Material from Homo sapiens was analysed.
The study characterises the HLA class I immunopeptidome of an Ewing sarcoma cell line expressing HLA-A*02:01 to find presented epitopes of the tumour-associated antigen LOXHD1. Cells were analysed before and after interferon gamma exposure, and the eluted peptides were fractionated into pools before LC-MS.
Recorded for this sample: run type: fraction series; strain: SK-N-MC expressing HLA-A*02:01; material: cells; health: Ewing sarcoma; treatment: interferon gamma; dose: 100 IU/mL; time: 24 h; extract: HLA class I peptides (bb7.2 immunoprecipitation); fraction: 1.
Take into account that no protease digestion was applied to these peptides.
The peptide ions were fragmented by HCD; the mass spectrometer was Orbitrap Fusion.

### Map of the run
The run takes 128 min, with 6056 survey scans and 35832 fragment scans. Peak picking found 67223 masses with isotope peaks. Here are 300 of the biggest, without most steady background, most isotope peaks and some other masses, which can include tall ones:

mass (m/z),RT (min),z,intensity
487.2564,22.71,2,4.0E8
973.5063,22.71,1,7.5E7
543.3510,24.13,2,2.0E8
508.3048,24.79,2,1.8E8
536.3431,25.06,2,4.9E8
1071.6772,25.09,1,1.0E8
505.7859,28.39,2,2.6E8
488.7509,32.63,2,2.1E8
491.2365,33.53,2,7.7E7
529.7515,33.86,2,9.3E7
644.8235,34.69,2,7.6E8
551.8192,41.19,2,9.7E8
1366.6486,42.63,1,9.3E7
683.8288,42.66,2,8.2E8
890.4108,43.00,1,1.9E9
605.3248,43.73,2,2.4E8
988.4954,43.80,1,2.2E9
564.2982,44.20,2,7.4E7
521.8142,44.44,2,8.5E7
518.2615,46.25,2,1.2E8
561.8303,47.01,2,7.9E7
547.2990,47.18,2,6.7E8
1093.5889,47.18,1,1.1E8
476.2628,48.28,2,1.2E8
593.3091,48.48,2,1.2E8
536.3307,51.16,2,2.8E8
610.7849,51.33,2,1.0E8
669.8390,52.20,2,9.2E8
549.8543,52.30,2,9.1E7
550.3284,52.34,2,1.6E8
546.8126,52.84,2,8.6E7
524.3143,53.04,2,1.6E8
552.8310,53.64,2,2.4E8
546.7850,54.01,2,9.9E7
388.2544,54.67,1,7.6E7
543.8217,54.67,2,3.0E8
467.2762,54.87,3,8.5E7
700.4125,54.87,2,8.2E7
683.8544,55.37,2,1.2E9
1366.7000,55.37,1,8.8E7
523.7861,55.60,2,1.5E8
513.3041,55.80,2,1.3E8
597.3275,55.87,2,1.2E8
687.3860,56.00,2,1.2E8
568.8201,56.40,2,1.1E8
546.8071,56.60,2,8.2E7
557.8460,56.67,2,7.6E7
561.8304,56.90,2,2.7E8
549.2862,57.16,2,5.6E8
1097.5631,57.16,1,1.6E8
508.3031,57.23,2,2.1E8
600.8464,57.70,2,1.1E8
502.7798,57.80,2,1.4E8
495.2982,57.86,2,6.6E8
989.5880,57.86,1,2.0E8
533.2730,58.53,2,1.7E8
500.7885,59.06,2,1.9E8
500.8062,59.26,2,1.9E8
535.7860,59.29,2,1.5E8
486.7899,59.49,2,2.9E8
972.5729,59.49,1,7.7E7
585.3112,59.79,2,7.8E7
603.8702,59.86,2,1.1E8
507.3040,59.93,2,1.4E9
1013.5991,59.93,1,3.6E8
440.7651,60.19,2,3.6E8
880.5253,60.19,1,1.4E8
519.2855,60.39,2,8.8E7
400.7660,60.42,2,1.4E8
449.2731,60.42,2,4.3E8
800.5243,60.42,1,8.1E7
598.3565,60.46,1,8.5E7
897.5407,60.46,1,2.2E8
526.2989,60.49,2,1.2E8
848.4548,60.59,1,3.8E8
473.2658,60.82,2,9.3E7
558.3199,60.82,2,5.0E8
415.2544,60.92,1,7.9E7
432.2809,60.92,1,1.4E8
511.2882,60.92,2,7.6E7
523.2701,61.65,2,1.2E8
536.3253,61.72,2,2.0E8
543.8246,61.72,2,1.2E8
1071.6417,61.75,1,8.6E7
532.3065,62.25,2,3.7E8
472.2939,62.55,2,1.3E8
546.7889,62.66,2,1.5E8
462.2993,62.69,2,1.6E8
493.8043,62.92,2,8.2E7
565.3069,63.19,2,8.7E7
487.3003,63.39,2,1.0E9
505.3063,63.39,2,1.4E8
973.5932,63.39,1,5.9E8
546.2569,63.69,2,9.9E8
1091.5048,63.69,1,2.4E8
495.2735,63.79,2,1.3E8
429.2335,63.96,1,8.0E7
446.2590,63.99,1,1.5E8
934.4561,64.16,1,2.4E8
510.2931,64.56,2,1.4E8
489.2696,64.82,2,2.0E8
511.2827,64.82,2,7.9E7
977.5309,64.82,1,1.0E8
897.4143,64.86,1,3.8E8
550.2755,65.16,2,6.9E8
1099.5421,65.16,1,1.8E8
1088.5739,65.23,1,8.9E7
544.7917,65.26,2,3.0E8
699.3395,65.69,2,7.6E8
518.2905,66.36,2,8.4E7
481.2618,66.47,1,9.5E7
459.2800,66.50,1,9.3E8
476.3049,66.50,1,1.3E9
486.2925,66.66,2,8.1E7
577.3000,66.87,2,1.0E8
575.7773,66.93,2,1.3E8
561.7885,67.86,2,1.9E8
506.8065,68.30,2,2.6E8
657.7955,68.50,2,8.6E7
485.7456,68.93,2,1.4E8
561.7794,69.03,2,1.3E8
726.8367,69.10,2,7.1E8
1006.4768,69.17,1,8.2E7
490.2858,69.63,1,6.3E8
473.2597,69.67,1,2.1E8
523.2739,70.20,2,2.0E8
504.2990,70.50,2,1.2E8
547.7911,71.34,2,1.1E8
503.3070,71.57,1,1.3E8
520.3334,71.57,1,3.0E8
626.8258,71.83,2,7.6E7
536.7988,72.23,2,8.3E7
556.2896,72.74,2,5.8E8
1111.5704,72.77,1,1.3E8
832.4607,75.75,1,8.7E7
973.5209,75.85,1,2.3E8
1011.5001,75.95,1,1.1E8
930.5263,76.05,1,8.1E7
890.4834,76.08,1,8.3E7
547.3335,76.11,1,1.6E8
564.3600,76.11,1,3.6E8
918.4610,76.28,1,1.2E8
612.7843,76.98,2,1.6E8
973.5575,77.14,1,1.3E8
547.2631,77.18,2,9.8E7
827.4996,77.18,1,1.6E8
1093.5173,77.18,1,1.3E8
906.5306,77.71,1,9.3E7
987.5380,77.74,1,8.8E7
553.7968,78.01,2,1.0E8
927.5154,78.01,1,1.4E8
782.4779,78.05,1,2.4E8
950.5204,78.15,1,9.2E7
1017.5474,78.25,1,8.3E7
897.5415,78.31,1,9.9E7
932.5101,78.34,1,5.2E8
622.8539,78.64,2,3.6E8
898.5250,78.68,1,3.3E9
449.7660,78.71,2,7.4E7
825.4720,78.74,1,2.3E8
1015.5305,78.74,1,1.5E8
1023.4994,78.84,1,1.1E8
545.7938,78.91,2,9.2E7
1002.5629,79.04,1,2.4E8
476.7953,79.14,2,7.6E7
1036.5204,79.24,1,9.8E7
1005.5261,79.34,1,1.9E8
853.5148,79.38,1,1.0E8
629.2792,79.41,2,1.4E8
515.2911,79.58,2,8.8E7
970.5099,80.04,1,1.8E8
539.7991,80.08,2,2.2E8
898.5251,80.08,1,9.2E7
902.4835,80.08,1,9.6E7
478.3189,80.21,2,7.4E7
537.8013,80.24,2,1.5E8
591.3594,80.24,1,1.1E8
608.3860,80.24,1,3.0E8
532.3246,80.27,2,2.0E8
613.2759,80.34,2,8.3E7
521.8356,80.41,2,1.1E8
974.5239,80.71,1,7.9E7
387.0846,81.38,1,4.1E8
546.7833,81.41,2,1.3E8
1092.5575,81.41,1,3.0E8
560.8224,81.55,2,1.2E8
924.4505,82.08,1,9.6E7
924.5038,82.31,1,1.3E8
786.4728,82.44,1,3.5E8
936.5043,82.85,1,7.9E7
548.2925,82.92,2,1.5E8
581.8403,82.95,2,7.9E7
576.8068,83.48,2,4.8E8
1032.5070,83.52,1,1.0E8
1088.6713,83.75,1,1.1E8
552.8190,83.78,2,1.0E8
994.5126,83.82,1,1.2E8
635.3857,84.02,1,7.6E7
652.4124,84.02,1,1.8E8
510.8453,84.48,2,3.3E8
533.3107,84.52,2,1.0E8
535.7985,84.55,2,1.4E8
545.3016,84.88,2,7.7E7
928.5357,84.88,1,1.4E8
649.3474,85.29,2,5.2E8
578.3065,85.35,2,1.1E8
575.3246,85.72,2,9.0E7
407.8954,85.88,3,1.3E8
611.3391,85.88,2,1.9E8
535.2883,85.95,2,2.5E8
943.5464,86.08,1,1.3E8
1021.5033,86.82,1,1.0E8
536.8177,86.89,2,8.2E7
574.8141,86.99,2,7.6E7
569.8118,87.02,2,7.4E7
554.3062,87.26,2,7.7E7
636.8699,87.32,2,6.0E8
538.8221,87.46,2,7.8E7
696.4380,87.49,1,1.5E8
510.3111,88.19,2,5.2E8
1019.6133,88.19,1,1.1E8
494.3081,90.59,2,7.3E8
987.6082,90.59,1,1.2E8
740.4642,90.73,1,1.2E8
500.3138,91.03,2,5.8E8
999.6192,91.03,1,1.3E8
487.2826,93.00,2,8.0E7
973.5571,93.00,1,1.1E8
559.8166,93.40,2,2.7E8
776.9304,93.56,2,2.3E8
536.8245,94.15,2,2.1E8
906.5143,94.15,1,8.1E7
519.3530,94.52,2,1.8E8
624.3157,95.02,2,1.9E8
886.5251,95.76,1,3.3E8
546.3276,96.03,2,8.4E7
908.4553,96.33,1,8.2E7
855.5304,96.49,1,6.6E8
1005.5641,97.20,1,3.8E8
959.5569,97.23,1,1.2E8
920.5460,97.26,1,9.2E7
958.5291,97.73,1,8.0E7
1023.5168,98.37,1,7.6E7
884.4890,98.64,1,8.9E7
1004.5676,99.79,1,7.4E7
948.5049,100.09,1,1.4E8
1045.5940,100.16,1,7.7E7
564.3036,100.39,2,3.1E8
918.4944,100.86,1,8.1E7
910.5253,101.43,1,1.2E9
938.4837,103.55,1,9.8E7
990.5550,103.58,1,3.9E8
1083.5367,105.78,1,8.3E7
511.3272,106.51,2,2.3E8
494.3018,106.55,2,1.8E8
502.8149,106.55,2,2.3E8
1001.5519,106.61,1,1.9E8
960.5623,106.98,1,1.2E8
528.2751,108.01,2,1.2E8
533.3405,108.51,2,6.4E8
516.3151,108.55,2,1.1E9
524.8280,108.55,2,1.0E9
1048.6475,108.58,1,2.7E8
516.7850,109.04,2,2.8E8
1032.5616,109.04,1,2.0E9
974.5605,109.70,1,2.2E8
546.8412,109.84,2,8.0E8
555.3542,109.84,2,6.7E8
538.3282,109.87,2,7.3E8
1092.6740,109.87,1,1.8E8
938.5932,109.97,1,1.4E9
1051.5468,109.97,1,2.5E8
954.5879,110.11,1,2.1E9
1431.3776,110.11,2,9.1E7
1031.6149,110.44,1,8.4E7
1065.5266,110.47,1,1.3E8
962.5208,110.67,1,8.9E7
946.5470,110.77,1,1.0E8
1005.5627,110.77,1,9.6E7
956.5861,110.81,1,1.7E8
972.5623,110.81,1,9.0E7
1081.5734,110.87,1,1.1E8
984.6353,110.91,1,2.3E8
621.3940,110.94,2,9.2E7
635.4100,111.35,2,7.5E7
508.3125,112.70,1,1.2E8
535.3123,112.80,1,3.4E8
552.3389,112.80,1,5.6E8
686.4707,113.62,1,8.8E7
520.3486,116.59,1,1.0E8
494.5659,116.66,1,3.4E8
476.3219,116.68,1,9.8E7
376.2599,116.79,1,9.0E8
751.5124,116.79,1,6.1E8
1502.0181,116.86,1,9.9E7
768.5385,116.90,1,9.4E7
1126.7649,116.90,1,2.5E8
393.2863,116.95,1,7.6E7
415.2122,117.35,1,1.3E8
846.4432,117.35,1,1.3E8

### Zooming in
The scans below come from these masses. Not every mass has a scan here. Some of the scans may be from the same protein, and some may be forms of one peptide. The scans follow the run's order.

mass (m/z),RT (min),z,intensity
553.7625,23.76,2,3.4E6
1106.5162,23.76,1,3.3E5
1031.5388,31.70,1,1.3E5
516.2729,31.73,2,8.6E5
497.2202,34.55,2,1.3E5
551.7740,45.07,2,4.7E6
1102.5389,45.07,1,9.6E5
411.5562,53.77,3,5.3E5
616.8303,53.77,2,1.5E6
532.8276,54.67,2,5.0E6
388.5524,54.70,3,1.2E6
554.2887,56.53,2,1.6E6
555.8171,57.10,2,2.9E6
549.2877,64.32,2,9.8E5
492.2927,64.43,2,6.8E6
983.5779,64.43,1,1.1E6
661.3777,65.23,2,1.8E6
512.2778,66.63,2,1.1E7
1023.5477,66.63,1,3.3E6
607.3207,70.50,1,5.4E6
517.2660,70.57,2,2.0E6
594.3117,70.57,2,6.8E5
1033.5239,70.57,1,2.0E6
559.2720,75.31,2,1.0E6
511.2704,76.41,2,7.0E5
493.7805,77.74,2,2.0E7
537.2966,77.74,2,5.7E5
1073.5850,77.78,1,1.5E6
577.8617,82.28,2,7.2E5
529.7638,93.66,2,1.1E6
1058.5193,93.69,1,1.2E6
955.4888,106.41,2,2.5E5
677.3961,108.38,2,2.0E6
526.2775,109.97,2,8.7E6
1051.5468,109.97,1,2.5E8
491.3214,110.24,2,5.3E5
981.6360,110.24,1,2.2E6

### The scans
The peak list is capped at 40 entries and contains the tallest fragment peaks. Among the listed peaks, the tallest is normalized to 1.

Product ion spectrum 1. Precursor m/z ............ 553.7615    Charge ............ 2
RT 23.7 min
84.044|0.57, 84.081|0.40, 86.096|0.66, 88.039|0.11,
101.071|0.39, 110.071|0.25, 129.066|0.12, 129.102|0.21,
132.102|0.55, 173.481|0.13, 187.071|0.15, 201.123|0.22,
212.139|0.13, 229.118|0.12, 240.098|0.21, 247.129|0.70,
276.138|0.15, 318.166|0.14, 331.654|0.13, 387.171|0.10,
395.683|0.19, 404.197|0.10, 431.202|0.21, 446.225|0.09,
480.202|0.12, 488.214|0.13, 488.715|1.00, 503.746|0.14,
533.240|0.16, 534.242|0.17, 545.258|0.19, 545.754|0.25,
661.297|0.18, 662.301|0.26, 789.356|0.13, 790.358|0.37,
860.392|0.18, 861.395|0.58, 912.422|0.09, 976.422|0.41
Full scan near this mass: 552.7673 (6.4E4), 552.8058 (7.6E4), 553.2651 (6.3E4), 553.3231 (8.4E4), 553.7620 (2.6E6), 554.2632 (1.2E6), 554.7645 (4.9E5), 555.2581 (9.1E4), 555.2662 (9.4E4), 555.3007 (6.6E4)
Fragment matches: {"84.044": "imm E-H2O", "84.081": "imm K-NH3", "86.096": "imm L/I", "88.039": "imm D", "101.071": "imm Q", "132.102": "y1", "212.139": "b2-CH4SO", "229.118": "y2-H2O", "247.129": "y2", "276.138": "b2", "318.166": "y3", "387.171": "b3-NH3", "404.197": "b3", "446.225": "y4", "488.214": "b8^2", "533.240": "b4", "661.297": "b5", "789.356": "b6", "860.392": "b7"}
Ranking:
  KM[+15.9949]QEQQADL, probability 99%
From: Dynactin subunit 1 (DCTN1, Q14203)

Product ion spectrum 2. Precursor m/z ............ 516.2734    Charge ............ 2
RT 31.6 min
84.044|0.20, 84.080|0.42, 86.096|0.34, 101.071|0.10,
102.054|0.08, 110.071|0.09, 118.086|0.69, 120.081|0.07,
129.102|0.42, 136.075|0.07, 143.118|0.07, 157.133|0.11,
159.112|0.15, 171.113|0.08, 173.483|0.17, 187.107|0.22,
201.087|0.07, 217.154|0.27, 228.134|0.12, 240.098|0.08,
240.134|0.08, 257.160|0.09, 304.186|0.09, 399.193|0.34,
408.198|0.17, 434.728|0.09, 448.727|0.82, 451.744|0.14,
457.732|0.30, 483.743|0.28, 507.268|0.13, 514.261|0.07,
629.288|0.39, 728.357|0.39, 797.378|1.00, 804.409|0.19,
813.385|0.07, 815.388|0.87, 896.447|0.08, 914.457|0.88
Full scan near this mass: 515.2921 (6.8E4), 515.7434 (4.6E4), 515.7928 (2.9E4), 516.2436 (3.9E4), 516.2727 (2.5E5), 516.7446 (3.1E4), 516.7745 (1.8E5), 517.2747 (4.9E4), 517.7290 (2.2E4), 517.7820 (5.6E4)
Fragment matches: {"84.044": "imm E-H2O", "84.080": "imm K-NH3", "101.071": "imm Q", "102.054": "imm E", "118.086": "y1", "159.112": "internal VS-CO", "187.107": "internal VS", "217.154": "y2", "240.134": "b2-NH3", "257.160": "b2", "304.186": "y3", "399.193": "b7-H2O^2", "408.198": "b7^2", "448.727": "b8-H2O^2", "457.732": "b8^2", "507.268": "prec-H2O^2", "514.261": "b4", "629.288": "b5", "728.357": "b6", "797.378": "b7-H2O", "815.388": "b7", "896.447": "b8-H2O", "914.457": "b8"}
Ranking:
  KQQEDVSVV, probability 99%
From: Bridge-like lipid transfer protein family member 2 (BLTP2, Q14667)

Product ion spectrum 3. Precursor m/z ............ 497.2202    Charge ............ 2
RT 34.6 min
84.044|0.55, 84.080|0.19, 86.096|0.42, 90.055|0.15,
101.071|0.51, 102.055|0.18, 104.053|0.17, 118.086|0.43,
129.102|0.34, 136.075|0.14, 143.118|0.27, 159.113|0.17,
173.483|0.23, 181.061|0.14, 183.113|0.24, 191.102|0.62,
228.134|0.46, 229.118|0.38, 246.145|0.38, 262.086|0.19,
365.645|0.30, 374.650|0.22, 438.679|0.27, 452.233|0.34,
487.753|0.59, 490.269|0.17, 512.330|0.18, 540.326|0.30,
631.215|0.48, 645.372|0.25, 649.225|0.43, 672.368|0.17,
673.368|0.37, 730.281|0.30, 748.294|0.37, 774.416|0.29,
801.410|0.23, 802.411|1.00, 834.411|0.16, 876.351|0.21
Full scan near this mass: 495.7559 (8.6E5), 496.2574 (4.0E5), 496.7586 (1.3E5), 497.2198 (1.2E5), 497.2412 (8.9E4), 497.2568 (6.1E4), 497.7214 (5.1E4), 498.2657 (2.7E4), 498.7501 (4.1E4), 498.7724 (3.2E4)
Fragment matches: {"84.044": "imm Q-NH3", "101.071": "imm Q", "104.053": "imm M", "118.086": "y1", "228.134": "y2-H2O", "229.118": "y2-NH3", "246.145": "y2", "262.086": "b2", "631.215": "b6-H2O", "649.225": "b6", "730.281": "b7-H2O", "748.294": "b7", "876.351": "b8"}
Ranking:
  NM[+15.9949]QDGSVQV, probability 95%
From: Protein kintoun (DNAAF2, Q9NVR5)

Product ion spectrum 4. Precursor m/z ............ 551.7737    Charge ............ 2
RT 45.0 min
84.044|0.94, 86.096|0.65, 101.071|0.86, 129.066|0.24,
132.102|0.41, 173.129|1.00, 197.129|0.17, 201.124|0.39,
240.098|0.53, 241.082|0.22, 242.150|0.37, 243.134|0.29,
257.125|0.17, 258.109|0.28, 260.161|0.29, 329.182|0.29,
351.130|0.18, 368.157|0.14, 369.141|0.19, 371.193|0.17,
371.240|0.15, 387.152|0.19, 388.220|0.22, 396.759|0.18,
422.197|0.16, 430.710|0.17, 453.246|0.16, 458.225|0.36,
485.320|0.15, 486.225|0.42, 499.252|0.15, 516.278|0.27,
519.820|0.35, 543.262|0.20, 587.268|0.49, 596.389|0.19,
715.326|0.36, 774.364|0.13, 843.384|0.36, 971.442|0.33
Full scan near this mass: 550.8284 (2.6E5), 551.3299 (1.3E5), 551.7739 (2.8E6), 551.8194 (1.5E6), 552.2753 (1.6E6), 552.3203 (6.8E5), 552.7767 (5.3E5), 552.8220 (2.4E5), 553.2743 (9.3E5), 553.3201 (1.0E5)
Fragment matches: {"84.044": "imm E-H2O", "86.096": "imm L/I", "101.071": "imm Q", "132.102": "y1", "173.129": "a2", "201.124": "b2", "240.098": "internal QE-H2O", "242.150": "y2-H2O", "243.134": "y2-NH3", "257.125": "internal QQ", "258.109": "internal QE", "260.161": "y2", "329.182": "b3", "369.141": "internal QEE-H2O", "371.193": "y3-NH3", "387.152": "internal QEE", "388.220": "y3", "458.225": "b4", "499.252": "y4-NH3", "516.278": "y4", "543.262": "prec-NH3^2", "587.268": "b5", "715.326": "b6", "774.364": "y6", "843.384": "b7", "971.442": "b8"}
Ranking:
  SLQEEQQQL, probability 99%
From: RUN and FYVE domain-containing protein 1 (RUFY1, Q96T51)

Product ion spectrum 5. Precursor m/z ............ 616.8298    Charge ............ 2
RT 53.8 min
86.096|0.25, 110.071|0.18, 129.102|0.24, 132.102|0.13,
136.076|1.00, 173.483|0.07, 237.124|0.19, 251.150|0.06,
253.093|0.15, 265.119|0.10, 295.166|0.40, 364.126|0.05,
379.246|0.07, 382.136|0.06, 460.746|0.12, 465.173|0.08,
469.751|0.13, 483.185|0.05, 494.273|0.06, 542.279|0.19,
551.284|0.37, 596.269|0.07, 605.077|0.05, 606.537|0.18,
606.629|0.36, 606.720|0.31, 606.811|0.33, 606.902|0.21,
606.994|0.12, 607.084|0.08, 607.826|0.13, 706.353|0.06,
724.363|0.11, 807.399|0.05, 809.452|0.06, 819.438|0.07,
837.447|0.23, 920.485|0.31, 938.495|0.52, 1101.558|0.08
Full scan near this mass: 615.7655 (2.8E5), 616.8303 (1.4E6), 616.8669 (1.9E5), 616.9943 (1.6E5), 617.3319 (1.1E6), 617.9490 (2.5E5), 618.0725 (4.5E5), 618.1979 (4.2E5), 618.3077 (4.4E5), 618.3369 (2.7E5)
Fragment matches: {"86.096": "imm L/I", "110.071": "imm H", "132.102": "y1", "136.076": "imm Y", "237.124": "internal TY-CO", "251.150": "internal LH", "253.093": "internal HD", "265.119": "internal TY", "295.166": "y2", "364.126": "internal HDE-H2O", "379.246": "b3", "382.136": "internal HDE", "460.746": "b8-H2O^2", "469.751": "b8^2", "483.185": "internal HDET", "494.273": "b4", "542.279": "b9-H2O^2", "551.284": "b9^2", "607.826": "prec-H2O^2", "706.353": "b6-H2O", "724.363": "b6", "809.452": "a7", "819.438": "b7-H2O", "837.447": "b7", "920.485": "b8-H2O", "938.495": "b8", "1101.558": "b9"}
Ranking:
  KLHDETLTYL, probability 99%
From: Upstream-binding protein 1 (UBP1, Q9NZI7) (or a close relative)

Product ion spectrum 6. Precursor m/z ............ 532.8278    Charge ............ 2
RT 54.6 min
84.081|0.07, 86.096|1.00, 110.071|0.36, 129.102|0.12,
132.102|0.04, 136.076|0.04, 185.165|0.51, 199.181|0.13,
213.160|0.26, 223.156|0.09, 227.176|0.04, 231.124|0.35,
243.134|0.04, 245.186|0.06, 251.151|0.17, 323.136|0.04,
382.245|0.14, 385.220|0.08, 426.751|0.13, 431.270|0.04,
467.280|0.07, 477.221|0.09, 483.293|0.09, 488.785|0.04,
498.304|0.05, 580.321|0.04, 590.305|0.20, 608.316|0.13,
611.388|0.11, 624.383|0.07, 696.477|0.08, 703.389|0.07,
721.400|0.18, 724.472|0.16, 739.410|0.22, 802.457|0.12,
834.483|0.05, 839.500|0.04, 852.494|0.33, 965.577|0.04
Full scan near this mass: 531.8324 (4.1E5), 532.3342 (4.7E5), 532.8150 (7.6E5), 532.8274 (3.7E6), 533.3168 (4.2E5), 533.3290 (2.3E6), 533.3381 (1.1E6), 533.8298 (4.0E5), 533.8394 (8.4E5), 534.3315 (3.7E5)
Fragment matches: {"84.081": "imm K-NH3", "86.096": "imm L/I", "110.071": "imm H", "132.102": "y1", "185.165": "a2", "213.160": "b2", "223.156": "internal HL-CO", "227.176": "y2-H2O", "245.186": "y2", "251.151": "internal HL", "382.245": "y3", "426.751": "y7^2", "467.280": "b8^2", "483.293": "y8^2", "624.383": "y5", "721.400": "y6-H2O", "739.410": "y6", "802.457": "b7-H2O", "834.483": "y7-H2O", "852.494": "y7", "965.577": "y8"}
Ranking:
  VLIDNKHLL, probability 99%
From: RUN and FYVE domain-containing protein 1 (RUFY1, Q96T51)

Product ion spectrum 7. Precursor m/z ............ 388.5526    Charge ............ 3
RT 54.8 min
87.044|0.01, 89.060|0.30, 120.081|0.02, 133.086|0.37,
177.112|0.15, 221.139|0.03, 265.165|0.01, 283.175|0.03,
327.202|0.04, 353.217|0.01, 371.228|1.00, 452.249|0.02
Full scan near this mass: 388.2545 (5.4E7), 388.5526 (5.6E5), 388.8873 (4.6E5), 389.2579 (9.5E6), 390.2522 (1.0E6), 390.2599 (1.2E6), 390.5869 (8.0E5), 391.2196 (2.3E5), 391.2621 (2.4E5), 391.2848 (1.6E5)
Fragment matches: {"120.081": "imm F", "452.249": "y8^2"}
Ranking:
  FLLDSDGKRL, probability 45%
From: Bridge-like lipid transfer protein family member 2 (BLTP2, Q14667), if the peptide is right

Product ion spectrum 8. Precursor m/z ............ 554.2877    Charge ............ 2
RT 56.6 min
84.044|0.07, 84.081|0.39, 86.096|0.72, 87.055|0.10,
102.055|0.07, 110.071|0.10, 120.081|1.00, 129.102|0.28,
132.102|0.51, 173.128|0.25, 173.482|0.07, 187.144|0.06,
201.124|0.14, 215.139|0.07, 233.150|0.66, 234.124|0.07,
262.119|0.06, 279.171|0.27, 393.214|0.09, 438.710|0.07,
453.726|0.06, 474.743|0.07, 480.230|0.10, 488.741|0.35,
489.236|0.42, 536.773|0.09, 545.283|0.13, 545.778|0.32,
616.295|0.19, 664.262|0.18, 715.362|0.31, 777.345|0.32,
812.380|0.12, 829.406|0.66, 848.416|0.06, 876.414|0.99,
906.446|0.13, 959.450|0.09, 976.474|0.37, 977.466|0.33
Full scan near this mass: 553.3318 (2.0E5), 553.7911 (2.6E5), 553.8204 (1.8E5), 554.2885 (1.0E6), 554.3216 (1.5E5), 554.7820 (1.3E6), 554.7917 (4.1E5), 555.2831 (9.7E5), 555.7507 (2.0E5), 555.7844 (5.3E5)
Fragment matches: {"84.044": "imm E-H2O", "84.081": "imm K-NH3", "86.096": "imm L/I", "87.055": "imm N", "102.055": "imm E", "120.081": "imm F", "132.102": "y1", "234.124": "internal NF-CO", "262.119": "internal NF", "279.171": "y2", "393.214": "y3", "480.230": "b8-NH3^2", "488.741": "b8^2", "545.283": "prec-H2O^2", "545.778": "prec-NH3^2", "616.295": "b5", "715.362": "b6", "812.380": "b7-NH3", "829.406": "b7", "959.450": "b8-NH3", "976.474": "b8"}
Ranking:
  KTQEEVNFL, probability 98%
From: Uncharacterized protein C20orf96 (C20orf96, Q9NUD7)

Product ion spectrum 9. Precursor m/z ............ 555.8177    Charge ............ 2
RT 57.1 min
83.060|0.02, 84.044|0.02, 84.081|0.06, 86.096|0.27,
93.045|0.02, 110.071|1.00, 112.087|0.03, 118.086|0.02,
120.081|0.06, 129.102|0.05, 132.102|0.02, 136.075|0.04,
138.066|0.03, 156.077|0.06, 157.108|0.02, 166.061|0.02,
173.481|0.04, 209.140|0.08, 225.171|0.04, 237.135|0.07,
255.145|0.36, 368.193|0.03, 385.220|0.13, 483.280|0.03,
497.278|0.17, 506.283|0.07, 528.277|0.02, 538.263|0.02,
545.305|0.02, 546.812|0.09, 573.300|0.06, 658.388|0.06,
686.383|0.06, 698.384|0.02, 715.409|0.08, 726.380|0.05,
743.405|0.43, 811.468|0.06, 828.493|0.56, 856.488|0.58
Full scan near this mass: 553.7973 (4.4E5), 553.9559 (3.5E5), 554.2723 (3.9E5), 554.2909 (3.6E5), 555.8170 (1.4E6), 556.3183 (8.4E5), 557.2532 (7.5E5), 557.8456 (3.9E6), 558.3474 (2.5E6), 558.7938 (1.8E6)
Fragment matches: {"86.096": "imm L/I", "110.071": "imm H", "112.087": "imm R-NH3", "118.086": "y1", "237.135": "y2-H2O", "255.145": "y2", "368.193": "b3-NH3", "385.220": "b3", "497.278": "b9^2", "545.305": "a5", "546.812": "prec-H2O^2", "573.300": "b5", "658.388": "a6", "686.383": "b6", "715.409": "a7", "726.380": "b7-NH3", "743.405": "b7", "828.493": "a8", "856.488": "b8"}
Ranking:
  RLDSTLGIHV, probability 99%
From: Nucleic acid dioxygenase ALKBH1 (ALKBH1, Q13686)

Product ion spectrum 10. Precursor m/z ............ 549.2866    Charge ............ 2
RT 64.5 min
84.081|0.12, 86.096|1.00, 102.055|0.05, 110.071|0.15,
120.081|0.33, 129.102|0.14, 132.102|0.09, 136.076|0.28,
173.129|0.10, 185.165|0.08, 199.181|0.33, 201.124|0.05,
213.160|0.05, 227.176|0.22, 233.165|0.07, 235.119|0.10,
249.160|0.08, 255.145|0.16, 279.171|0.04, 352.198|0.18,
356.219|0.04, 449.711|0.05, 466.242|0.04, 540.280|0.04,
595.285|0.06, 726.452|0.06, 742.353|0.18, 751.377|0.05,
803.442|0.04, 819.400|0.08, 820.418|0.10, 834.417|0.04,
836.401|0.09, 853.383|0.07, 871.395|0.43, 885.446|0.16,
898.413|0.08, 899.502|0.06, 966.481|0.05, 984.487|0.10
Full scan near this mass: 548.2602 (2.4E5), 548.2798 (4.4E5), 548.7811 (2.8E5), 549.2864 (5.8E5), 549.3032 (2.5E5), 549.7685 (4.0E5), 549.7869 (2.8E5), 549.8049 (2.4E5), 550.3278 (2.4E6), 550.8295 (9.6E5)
Fragment matches: {"86.096": "imm L/I", "102.055": "imm E", "110.071": "imm H", "120.081": "imm F", "199.181": "a2", "227.176": "b2", "235.119": "internal PH", "255.145": "y2", "352.198": "y3", "356.219": "b3", "466.242": "y4", "540.280": "prec-H2O^2", "595.285": "y5", "742.353": "y6", "853.383": "y7-H2O", "871.395": "y7", "984.487": "y8"}
Ranking:
  ILEFENPHV, probability 99%
From: Intraflagellar transport protein 22 homolog (IFT22, Q9H7X7)

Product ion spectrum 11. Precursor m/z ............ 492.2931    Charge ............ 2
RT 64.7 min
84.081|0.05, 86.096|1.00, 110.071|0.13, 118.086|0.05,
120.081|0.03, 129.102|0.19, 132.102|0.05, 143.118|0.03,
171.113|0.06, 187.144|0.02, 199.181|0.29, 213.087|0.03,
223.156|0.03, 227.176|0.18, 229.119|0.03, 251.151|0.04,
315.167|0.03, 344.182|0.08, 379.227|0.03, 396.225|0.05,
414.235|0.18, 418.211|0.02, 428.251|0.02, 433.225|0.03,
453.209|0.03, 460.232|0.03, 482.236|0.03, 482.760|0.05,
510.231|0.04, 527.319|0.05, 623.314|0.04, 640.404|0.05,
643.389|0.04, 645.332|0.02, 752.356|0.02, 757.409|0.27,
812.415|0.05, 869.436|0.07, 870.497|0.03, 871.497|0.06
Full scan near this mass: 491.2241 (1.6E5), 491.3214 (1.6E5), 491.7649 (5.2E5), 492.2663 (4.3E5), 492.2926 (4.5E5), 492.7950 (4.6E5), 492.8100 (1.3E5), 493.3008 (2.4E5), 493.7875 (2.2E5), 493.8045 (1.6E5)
Fragment matches: {"84.081": "imm K-NH3", "86.096": "imm L/I", "132.102": "y1", "143.118": "internal LG-CO", "171.113": "internal LG", "199.181": "a2", "213.087": "internal PD", "227.176": "b2", "229.119": "y2-H2O", "315.167": "internal GEK", "344.182": "y3", "414.235": "internal GEKV", "428.251": "internal LGEK", "640.404": "b6", "757.409": "y7", "870.497": "y8"}
Ranking:
  ILGEKVPDL, probability 85%
From: Centrosomal protein of 95 kDa (CEP95, Q96GE4)

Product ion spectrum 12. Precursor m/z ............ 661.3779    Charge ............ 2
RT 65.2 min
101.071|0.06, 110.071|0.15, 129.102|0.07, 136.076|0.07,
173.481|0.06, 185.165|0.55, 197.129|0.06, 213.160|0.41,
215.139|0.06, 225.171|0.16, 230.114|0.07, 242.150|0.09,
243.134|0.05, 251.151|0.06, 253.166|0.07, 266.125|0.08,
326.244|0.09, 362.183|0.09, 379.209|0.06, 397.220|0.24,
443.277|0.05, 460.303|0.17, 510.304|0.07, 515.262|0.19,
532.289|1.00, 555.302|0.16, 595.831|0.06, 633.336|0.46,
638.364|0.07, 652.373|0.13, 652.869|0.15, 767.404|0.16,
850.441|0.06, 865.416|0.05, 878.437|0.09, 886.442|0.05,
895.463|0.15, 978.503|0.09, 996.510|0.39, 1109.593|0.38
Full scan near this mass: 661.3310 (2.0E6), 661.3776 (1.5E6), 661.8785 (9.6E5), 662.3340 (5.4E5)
Fragment matches: {"101.071": "imm Q", "110.071": "imm H", "185.165": "a2", "197.129": "internal LT-H2O", "213.160": "b2", "215.139": "internal LT", "230.114": "internal TQ", "242.150": "y2-H2O", "243.134": "y2-NH3", "251.151": "internal LH", "266.125": "internal HQ", "326.244": "b3", "379.209": "y3-H2O", "397.220": "y3", "510.304": "y4", "555.302": "y9^2", "595.831": "b10^2", "638.364": "y5", "652.373": "prec-H2O^2", "652.869": "prec-NH3^2", "767.404": "y6", "878.437": "y7-NH3", "895.463": "y7", "978.503": "y8-H2O", "996.510": "y8", "1109.593": "y9"}
Ranking:
  LVLTQEQLHQL, probability 99%
From: Dynactin subunit 1 (DCTN1, Q14203)

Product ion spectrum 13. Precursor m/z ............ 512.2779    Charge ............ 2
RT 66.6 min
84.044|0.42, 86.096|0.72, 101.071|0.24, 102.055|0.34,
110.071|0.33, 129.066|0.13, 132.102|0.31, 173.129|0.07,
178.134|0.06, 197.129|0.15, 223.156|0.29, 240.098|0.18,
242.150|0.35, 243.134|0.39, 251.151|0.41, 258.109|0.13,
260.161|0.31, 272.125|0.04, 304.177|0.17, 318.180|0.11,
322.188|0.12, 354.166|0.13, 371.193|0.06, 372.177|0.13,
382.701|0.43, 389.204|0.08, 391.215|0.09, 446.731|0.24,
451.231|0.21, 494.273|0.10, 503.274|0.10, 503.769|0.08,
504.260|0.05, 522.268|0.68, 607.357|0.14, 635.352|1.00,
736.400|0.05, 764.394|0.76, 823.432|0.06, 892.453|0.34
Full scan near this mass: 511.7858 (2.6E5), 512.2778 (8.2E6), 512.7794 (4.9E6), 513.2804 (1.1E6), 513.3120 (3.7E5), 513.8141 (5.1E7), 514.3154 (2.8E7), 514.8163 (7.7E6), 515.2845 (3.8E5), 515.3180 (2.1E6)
Fragment matches: {"84.044": "imm E-H2O", "86.096": "imm L/I", "101.071": "imm Q", "102.055": "imm E", "110.071": "imm H", "132.102": "y1", "223.156": "a2", "240.098": "internal EQ-H2O", "242.150": "y2-H2O", "243.134": "y2-NH3", "251.151": "b2", "258.109": "internal EQ", "260.161": "y2", "272.125": "internal AEA", "304.177": "b3-H2O", "318.180": "b6^2", "322.188": "b3", "371.193": "y3-H2O", "372.177": "y3-NH3", "382.701": "b7^2", "389.204": "y3", "446.731": "b8^2", "451.231": "b4", "494.273": "a5", "503.274": "prec-H2O^2", "503.769": "prec-NH3^2", "504.260": "b5-H2O", "522.268": "b5", "607.357": "a6", "635.352": "b6", "736.400": "a7", "764.394": "b7", "892.453": "b8"}
Ranking:
  HLAEALEQL, probability 99%
From: E3 ubiquitin-protein ligase BRE1B (RNF40, O75150)

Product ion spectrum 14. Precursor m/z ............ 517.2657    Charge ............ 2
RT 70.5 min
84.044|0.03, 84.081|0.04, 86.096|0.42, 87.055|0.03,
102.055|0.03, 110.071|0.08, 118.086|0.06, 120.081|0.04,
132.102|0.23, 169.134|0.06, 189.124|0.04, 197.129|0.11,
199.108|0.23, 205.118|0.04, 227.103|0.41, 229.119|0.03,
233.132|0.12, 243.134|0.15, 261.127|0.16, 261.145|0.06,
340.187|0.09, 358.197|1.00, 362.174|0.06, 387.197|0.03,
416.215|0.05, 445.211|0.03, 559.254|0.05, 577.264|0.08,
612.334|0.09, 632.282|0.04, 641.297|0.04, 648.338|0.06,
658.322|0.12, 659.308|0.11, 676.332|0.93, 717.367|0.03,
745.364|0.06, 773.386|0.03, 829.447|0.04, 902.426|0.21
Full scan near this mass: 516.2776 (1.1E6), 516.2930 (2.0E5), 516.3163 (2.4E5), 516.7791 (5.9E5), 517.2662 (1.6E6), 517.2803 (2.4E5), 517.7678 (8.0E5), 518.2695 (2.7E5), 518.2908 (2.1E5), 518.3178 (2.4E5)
Fragment matches: {"84.044": "imm E-H2O", "86.096": "imm L/I", "87.055": "imm N", "102.055": "imm E", "132.102": "y1", "197.129": "b2-CH4SO", "199.108": "internal PE-CO", "227.103": "internal PE", "233.132": "a2", "243.134": "y2-H2O", "261.127": "b2", "261.145": "y2", "340.187": "y3-H2O", "358.197": "y3", "362.174": "b3", "416.215": "internal TTNV", "445.211": "b4-H2O", "559.254": "b5-H2O", "577.264": "b5", "612.334": "b6-CH4SO", "648.338": "a6", "658.322": "b6-H2O", "659.308": "b6-NH3", "676.332": "b6", "773.386": "b7", "902.426": "b8"}
Ranking:
  M[+15.9949]LTTNVPEI, probability 99%
From: ATP-dependent RNA helicase DHX8 (DHX8, Q14562)

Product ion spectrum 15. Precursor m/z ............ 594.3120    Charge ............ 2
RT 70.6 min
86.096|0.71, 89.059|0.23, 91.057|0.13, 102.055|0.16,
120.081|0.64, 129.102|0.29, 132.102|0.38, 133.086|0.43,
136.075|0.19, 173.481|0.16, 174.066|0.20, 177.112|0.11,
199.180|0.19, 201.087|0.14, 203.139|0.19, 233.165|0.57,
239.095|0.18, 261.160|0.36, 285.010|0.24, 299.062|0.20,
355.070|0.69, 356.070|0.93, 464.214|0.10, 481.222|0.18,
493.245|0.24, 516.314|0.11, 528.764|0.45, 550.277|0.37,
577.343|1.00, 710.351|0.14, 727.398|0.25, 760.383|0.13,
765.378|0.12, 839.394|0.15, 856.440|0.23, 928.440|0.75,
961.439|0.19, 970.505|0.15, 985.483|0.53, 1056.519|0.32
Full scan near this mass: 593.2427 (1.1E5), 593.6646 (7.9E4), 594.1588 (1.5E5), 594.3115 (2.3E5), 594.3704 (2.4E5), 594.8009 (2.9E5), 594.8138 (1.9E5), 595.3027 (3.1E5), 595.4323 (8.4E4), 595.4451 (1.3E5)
Fragment matches: {"86.096": "imm L/I", "102.055": "imm E", "132.102": "y1", "203.139": "y2", "493.245": "b8^2", "528.764": "b9^2", "727.398": "b6", "856.440": "b7", "985.483": "b8", "1056.519": "b9"}
Ranking:
  KLQDEIEEAL, probability 80%
From: Centrosomal protein of 95 kDa (CEP95, Q96GE4), if the peptide is right

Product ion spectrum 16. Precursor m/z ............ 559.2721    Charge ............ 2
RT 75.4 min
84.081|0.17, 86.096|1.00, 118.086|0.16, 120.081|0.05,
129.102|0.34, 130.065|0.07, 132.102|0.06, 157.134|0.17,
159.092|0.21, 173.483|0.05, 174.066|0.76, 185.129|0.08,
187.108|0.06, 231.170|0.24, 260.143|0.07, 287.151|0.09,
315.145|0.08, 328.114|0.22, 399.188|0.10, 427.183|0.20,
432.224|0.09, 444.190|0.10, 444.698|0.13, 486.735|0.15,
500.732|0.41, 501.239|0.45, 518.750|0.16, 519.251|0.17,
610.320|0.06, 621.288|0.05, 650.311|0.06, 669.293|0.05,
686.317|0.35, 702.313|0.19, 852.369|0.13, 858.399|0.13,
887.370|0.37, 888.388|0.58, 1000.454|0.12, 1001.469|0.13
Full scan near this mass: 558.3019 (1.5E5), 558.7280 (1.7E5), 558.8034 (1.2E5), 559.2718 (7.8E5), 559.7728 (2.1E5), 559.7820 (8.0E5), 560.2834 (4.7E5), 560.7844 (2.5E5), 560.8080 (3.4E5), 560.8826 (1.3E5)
Fragment matches: no ion series assigned
Ranking: unknown

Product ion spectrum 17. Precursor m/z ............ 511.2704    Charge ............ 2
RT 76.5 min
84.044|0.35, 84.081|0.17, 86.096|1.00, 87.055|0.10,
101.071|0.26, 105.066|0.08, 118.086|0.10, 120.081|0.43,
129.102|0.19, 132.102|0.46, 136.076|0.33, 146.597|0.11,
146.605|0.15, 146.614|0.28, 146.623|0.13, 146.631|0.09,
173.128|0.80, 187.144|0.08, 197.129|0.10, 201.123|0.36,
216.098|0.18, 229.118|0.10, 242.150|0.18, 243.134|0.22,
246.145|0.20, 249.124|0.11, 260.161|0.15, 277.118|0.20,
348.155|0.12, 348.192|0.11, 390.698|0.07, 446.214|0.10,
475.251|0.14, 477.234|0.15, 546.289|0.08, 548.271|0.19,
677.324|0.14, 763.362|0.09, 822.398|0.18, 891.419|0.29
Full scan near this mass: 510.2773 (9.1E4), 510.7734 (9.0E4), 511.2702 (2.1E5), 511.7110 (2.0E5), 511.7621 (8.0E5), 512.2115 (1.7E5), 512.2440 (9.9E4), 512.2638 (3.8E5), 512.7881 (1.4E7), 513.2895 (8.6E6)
Fragment matches: {"84.044": "imm Q-NH3", "86.096": "imm L/I", "87.055": "imm N", "101.071": "imm Q", "132.102": "y1", "136.076": "imm Y", "216.098": "b2", "229.118": "y2-NH3", "246.145": "y2", "677.324": "b6"}
Ranking:
  SQYANIVNL, probability 80%
From: T-complex protein 11-like protein 2 (TCP11L2, Q8N4U5), if the peptide is right
Probable second peptide in the scan: SLFEASQQL [z=2] - b2 201.123, y2 260.161, b3 348.192, y4 475.251, b4 477.234, y5 546.289, b5 548.271, b7 763.362, y7 822.398, b8 891.419

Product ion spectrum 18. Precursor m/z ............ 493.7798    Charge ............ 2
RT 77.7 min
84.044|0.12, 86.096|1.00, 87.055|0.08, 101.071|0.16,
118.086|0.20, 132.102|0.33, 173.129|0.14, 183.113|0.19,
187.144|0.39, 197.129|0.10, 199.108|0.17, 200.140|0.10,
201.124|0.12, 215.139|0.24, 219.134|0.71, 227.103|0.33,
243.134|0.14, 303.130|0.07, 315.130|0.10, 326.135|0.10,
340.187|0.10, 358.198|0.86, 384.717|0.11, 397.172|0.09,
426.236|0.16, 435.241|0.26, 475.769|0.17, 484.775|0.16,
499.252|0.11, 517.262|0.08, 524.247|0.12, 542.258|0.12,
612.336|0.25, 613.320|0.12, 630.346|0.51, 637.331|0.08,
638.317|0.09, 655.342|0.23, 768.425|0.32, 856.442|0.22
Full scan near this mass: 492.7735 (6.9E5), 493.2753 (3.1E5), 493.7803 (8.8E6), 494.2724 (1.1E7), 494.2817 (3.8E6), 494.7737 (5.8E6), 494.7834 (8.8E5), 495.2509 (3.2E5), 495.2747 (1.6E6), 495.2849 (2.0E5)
Fragment matches: {"84.044": "imm Q-NH3", "86.096": "imm L/I", "101.071": "a1", "118.086": "y1", "200.140": "a2", "201.124": "y2-H2O", "219.134": "y2", "315.130": "internal DAQ", "326.135": "b3-NH3", "397.172": "b4-NH3", "484.775": "prec-H2O^2", "524.247": "b5-H2O", "542.258": "b5", "637.331": "b6-H2O", "638.317": "b6-NH3", "655.342": "b6", "768.425": "b7"}
Ranking:
  QVDAQLLTV, probability 99%
From: E3 ubiquitin-protein ligase BRE1B (RNF40, O75150)
Probable second peptide in the scan: TLTSNIPEI [z=2] - y1 132.102, b2 215.139, y3 358.198, b5 517.262, b6 630.346, b8 856.442

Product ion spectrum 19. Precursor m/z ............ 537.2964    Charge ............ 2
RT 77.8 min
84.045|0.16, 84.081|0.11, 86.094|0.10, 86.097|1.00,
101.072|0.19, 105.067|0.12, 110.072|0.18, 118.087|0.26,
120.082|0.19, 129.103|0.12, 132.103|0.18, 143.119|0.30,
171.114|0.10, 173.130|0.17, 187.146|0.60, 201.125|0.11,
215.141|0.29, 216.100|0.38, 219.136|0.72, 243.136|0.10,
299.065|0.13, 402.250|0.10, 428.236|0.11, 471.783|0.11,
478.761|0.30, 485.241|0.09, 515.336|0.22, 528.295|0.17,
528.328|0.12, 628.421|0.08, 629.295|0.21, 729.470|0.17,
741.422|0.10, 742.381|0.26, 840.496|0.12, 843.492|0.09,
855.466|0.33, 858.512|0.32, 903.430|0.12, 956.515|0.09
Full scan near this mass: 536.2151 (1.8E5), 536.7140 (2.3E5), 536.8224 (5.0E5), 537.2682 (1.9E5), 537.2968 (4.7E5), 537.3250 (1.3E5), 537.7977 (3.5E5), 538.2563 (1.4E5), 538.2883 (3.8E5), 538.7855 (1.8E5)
Relative to scan 18, the neutral mass is about 87.03 Da heavier. Recurring here: scan 18's y1 and y2. Moved by the same mass: that scan's b5 to 629.295 (b6 here), b6 to 742.381 (b7 here), b7 to 855.466 (b8 here).
Fragment matches: {"84.045": "imm Q-NH3", "86.097": "imm L/I", "101.072": "imm Q", "118.087": "y1", "201.125": "y2-H2O", "216.100": "b2", "219.136": "y2", "528.295": "prec-H2O^2", "629.295": "b6", "741.422": "y7-H2O", "742.381": "b7", "840.496": "y8-H2O", "855.466": "b8", "956.515": "b9"}
Ranking:
  SQVDAQLLTV, probability 98%
From: E3 ubiquitin-protein ligase BRE1B (RNF40, O75150)
Probable second peptide in the scan: TLETIINRL [z=2] - y1 132.103, b2 215.141, y3 402.250, y4 515.336, y5 628.421, y6 729.470, y7 858.512

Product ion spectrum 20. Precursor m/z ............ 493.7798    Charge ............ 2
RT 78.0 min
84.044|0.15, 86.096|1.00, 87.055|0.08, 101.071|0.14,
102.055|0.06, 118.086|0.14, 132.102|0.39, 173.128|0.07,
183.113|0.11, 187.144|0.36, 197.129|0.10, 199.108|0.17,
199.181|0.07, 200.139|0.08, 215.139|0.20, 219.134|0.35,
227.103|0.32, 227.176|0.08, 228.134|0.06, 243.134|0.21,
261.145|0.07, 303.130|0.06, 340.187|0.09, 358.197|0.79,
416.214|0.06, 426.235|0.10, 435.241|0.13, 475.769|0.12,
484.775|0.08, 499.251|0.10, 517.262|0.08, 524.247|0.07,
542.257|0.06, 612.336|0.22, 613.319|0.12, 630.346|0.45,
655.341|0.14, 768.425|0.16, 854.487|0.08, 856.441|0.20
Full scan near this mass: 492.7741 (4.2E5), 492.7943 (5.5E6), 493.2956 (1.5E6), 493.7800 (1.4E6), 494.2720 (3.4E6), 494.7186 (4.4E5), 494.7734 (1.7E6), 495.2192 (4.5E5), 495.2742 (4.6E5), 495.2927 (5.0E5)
The same precursor as scan 18 and at about the same time. The peaks in common include scan 18's b5, b6, b7, y1 and y2.
Fragment matches: {"84.044": "imm Q-NH3", "86.096": "imm L/I", "101.071": "a1", "118.086": "y1", "200.139": "a2", "219.134": "y2", "228.134": "b2", "484.775": "prec-H2O^2", "524.247": "b5-H2O", "542.257": "b5", "655.341": "b6", "768.425": "b7"}
Ranking:
  QVDAQLLTV, probability 95%
From: E3 ubiquitin-protein ligase BRE1B (RNF40, O75150)
Probable second peptide in the scan: TLTSNIPEI [z=2] - y1 132.102, b2 215.139, y2 261.145, y3 358.197, b5 517.262, b6 630.346, b8 856.441

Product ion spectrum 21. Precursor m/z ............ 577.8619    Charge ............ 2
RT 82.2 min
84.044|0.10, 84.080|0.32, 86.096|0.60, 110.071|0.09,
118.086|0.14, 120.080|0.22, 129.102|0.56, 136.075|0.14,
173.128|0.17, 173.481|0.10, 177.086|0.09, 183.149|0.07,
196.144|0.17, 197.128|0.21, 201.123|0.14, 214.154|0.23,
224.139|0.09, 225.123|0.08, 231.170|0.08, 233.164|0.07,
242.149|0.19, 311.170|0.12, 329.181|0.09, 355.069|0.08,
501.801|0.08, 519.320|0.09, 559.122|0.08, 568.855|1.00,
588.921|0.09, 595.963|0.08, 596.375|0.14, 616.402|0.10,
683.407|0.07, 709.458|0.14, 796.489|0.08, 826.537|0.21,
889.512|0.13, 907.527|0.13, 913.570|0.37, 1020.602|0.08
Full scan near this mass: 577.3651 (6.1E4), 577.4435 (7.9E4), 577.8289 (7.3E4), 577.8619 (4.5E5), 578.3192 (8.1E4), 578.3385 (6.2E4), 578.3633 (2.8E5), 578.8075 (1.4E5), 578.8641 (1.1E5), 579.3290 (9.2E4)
Fragment matches: {"84.044": "imm Q-NH3", "84.080": "imm K-NH3", "86.096": "imm L/I", "118.086": "y1", "173.128": "internal LS-CO", "201.123": "internal LS", "214.154": "a2", "224.139": "b2-H2O", "225.123": "b2-NH3", "231.170": "y2", "242.149": "b2", "311.170": "b3-H2O", "329.181": "b3", "519.320": "b10^2", "568.855": "prec-H2O^2", "596.375": "internal PLKGLS", "616.402": "y6", "826.537": "y8", "907.527": "b9-NH3", "913.570": "y9", "1020.602": "b10-NH3"}
Ranking:
  QLSPLKGLSLV, probability 90%
From: Ribonucleoside-diphosphate reductase subunit M2 (RRM2, P31350)

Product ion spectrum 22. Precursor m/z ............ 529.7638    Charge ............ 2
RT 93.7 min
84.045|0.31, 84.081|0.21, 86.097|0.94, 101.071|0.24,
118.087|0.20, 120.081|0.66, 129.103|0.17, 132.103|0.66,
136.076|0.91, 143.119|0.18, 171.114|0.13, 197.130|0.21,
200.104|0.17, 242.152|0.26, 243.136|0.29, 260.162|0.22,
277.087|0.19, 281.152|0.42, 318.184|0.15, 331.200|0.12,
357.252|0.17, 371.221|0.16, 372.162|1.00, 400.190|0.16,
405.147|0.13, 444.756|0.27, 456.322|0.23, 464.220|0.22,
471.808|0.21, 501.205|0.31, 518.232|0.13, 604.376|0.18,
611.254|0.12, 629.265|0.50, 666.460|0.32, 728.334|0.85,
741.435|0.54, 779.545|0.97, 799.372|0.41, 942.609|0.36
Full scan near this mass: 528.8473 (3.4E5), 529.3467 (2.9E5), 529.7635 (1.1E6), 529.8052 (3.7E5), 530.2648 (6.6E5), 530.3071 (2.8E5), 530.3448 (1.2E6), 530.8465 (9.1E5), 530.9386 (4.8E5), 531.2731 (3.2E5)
Fragment matches: {"84.045": "a1", "86.097": "imm L/I", "101.071": "imm Q", "132.103": "y1", "143.119": "internal VA-CO", "171.114": "internal VA", "197.130": "a2", "200.104": "internal AQ", "242.152": "y2-H2O", "243.136": "y2-NH3", "260.162": "y2", "277.087": "internal M[+15.9949]E", "331.200": "y3", "372.162": "b3", "405.147": "internal M[+15.9949]EQ", "501.205": "b4", "518.232": "internal LM[+15.9949]EQ", "611.254": "b5-H2O", "629.265": "b5", "728.334": "b6", "799.372": "b7"}
Ranking:
  [-17.0265]-QLM[+15.9949]EQVAQL, probability 99%
From: Dynactin subunit 1 (DCTN1, Q14203)
Probable second peptide in the scan: KLTIPILYV [z=2] - y1 118.087, y2 281.152, b4 456.322, y5 604.376, b6 666.460, b7 779.545, b8 942.609

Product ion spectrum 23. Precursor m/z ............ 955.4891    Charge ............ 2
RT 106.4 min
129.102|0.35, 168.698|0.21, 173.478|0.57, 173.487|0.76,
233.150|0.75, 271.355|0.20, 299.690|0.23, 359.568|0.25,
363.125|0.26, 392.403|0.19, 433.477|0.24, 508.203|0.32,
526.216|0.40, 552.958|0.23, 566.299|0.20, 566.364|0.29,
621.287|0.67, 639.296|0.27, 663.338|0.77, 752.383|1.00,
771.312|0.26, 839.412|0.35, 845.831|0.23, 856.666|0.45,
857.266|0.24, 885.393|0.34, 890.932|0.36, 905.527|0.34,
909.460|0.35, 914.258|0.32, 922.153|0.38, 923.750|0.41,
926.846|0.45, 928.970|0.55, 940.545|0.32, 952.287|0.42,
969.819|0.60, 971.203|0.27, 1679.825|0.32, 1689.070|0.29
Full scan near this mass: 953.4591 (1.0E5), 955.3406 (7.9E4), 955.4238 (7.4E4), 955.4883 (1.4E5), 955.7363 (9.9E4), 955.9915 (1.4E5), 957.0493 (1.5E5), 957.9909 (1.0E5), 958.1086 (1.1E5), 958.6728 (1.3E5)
Fragment matches: no ion series assigned
Ranking: no peptide assigned

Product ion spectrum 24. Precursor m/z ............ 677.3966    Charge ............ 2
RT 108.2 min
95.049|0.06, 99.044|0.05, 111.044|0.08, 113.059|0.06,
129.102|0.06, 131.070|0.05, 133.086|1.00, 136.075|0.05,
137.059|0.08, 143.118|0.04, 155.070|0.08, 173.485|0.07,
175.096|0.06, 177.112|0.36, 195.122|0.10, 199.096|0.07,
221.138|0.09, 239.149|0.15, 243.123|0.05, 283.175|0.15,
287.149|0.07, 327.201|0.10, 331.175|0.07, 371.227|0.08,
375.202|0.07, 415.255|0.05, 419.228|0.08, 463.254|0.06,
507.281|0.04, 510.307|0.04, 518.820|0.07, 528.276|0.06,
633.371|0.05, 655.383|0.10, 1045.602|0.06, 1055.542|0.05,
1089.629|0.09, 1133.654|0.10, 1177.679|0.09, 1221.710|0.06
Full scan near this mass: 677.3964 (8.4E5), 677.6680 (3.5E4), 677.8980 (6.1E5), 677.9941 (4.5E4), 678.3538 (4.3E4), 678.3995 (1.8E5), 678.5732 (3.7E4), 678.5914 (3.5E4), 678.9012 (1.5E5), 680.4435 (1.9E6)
Fragment matches: no ion series assigned
Ranking: none found

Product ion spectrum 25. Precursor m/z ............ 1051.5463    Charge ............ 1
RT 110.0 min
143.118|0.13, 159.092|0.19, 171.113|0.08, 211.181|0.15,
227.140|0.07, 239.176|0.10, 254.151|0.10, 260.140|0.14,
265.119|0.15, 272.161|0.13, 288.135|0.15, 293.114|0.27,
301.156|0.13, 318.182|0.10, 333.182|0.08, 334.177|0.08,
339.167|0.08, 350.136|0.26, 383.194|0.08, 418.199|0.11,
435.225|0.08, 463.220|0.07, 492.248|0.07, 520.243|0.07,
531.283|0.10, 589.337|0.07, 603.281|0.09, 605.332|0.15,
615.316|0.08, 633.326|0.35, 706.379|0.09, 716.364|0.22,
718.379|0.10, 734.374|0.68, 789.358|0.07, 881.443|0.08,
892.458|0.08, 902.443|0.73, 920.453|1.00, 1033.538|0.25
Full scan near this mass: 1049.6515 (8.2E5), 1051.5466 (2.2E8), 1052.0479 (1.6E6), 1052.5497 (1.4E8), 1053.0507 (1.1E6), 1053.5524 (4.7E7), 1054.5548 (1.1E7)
Fragment matches: {"143.118": "a2", "159.092": "imm W", "171.113": "b2", "254.151": "internal GLT-H2O", "260.140": "internal TW-CO", "265.119": "internal YE-CO", "272.161": "internal GLT", "288.135": "internal TW", "293.114": "internal YE", "318.182": "y2", "334.177": "b3", "350.136": "internal YEG", "435.225": "a4", "463.220": "b4", "492.248": "a5", "520.243": "b5", "589.337": "y5", "605.332": "a6", "615.316": "b6-H2O", "633.326": "b6", "706.379": "a7", "716.364": "b7-H2O", "718.379": "y6", "734.374": "b7", "881.443": "y7", "892.458": "a8", "902.443": "b8-H2O", "920.453": "b8", "1033.538": "prec-H2O"}
Ranking:
  GLYEGLTWL, probability 99%
From: ADP-ribosylation factor 6 (ARF6, P62330)

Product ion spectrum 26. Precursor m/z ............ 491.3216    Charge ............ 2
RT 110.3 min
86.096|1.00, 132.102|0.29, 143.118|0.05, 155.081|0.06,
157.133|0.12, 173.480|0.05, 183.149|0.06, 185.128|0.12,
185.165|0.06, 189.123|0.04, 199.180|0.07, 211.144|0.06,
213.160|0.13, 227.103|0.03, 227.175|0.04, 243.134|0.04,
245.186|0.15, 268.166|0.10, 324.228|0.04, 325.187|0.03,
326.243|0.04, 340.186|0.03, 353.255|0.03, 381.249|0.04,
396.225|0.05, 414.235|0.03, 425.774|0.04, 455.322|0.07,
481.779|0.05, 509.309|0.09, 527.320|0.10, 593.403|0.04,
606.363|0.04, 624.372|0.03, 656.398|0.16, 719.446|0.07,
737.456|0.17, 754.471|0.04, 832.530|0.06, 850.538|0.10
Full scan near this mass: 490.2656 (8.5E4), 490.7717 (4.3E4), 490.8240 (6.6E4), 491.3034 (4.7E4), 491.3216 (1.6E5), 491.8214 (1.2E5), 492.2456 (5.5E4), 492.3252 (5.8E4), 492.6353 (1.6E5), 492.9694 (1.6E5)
Fragment matches: {"86.096": "imm L/I", "132.102": "y1", "157.133": "a2", "183.149": "internal LP-CO", "185.128": "b2", "211.144": "internal LP", "227.175": "y2-H2O", "245.186": "y2", "324.228": "internal LPI", "396.225": "b5-H2O", "414.235": "b5", "455.322": "y4", "509.309": "b6-H2O", "527.320": "b6", "606.363": "b7-H2O", "624.372": "b7", "719.446": "b8-H2O", "737.456": "b8", "832.530": "b9-H2O", "850.538": "b9"}
Ranking:
  ALAGTLPILL, probability 95%
From: Butyrophilin subfamily 3 member A2 (BTN3A2, P78410)

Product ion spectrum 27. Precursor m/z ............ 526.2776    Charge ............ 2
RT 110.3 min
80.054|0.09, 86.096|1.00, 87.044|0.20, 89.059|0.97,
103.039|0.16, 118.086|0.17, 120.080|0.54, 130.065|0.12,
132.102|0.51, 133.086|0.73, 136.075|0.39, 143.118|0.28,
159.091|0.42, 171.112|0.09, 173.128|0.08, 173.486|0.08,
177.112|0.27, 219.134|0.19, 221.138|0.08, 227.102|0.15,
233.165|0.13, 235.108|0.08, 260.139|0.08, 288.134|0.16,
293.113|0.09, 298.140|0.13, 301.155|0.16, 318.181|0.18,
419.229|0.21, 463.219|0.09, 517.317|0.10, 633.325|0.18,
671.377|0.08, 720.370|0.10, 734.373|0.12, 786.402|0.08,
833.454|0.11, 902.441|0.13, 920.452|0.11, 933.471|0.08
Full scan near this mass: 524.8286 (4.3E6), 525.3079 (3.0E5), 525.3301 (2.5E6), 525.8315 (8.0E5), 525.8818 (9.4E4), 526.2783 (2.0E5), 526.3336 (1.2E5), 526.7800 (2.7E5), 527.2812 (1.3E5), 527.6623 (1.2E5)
The same neutral mass as scan 25, in a different charge state and at about the same time. Shared peaks include scan 25's b2, b4, b6, b7, b8 and y2.
Fragment matches: {"86.096": "imm L/I", "132.102": "y1", "136.075": "imm Y", "143.118": "a2", "159.091": "imm W", "171.112": "b2", "260.139": "internal TW-CO", "288.134": "internal TW", "293.113": "internal YE", "318.181": "y2", "419.229": "y3", "463.219": "b4", "633.325": "b6", "734.373": "b7", "902.441": "b8-H2O", "920.452": "b8"}
Ranking:
  GLYEGLTWL, probability 99%
From: ADP-ribosylation factor 6 (ARF6, P62330)

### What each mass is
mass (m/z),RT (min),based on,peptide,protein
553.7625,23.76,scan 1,KM[+15.9949]QEQQADL,DCTN1
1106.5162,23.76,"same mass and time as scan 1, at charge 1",KM[+15.9949]QEQQADL,DCTN1
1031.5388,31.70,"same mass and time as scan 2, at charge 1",KQQEDVSVV,BLTP2
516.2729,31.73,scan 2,KQQEDVSVV,BLTP2
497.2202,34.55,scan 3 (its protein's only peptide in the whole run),NM[+15.9949]QDGSVQV,DNAAF2 (rests on one peptide)
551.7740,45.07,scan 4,SLQEEQQQL,RUFY1
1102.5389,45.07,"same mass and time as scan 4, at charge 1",SLQEEQQQL,RUFY1
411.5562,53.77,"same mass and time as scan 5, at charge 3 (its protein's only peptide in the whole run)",KLHDETLTYL,UBP1 (or a close relative) (rests on one peptide)
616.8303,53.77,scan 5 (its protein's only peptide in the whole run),KLHDETLTYL,UBP1 (or a close relative) (rests on one peptide)
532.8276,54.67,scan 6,VLIDNKHLL,RUFY1
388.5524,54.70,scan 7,FLLDSDGKRL (only a guess),"BLTP2, if the peptide is right"
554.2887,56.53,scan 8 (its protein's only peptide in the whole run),KTQEEVNFL,C20orf96 (rests on one peptide)
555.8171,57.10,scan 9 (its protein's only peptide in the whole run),RLDSTLGIHV,ALKBH1 (rests on one peptide)
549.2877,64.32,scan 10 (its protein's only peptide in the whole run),ILEFENPHV,IFT22 (rests on one peptide)
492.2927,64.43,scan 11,ILGEKVPDL,CEP95
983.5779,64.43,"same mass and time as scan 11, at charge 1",ILGEKVPDL,CEP95
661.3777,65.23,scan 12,LVLTQEQLHQL,DCTN1
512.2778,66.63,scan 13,HLAEALEQL,RNF40
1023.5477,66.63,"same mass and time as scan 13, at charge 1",HLAEALEQL,RNF40
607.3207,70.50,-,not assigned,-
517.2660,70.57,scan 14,M[+15.9949]LTTNVPEI,DHX8
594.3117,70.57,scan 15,KLQDEIEEAL (uncertain),"CEP95, if the peptide is right"
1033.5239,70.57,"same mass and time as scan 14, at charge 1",M[+15.9949]LTTNVPEI,DHX8
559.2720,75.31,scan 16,not assigned,-
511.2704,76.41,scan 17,SQYANIVNL (uncertain),"TCP11L2, if the peptide is right"
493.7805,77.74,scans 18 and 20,QVDAQLLTV,RNF40
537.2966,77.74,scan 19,SQVDAQLLTV,RNF40
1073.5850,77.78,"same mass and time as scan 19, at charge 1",SQVDAQLLTV,RNF40
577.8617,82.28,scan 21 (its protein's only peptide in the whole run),QLSPLKGLSLV,RRM2 (rests on one peptide)
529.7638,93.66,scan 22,[-17.0265]-QLM[+15.9949]EQVAQL,DCTN1
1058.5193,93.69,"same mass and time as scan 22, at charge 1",[-17.0265]-QLM[+15.9949]EQVAQL,DCTN1
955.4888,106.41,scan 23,not assigned,-
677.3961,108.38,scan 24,not assigned,-
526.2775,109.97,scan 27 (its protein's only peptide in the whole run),GLYEGLTWL,ARF6 (rests on one peptide)
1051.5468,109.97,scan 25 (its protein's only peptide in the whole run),GLYEGLTWL,ARF6 (rests on one peptide)
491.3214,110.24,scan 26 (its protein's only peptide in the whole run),ALAGTLPILL,BTN3A2 (rests on one peptide)
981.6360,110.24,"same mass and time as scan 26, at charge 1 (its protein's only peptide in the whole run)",ALAGTLPILL,BTN3A2 (rests on one peptide)

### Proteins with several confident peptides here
- Scans 1, 12 and 22: 3 peptides of Dynactin subunit 1 (DCTN1, Q14203). These scans cover residues 264-272, 1184-1192 and 1262-1272 of its 1278 residues.
- Scans 4 and 6: 2 peptides of RUN and FYVE domain-containing protein 1 (RUFY1, Q96T51). These scans cover residues 226-234 and 352-360 of its 708 residues.
- Scans 13, 18, 19 and 20: 3 peptides of E3 ubiquitin-protein ligase BRE1B (RNF40, O75150). These scans cover residues 299-307 and 819-828 of its 1001 residues.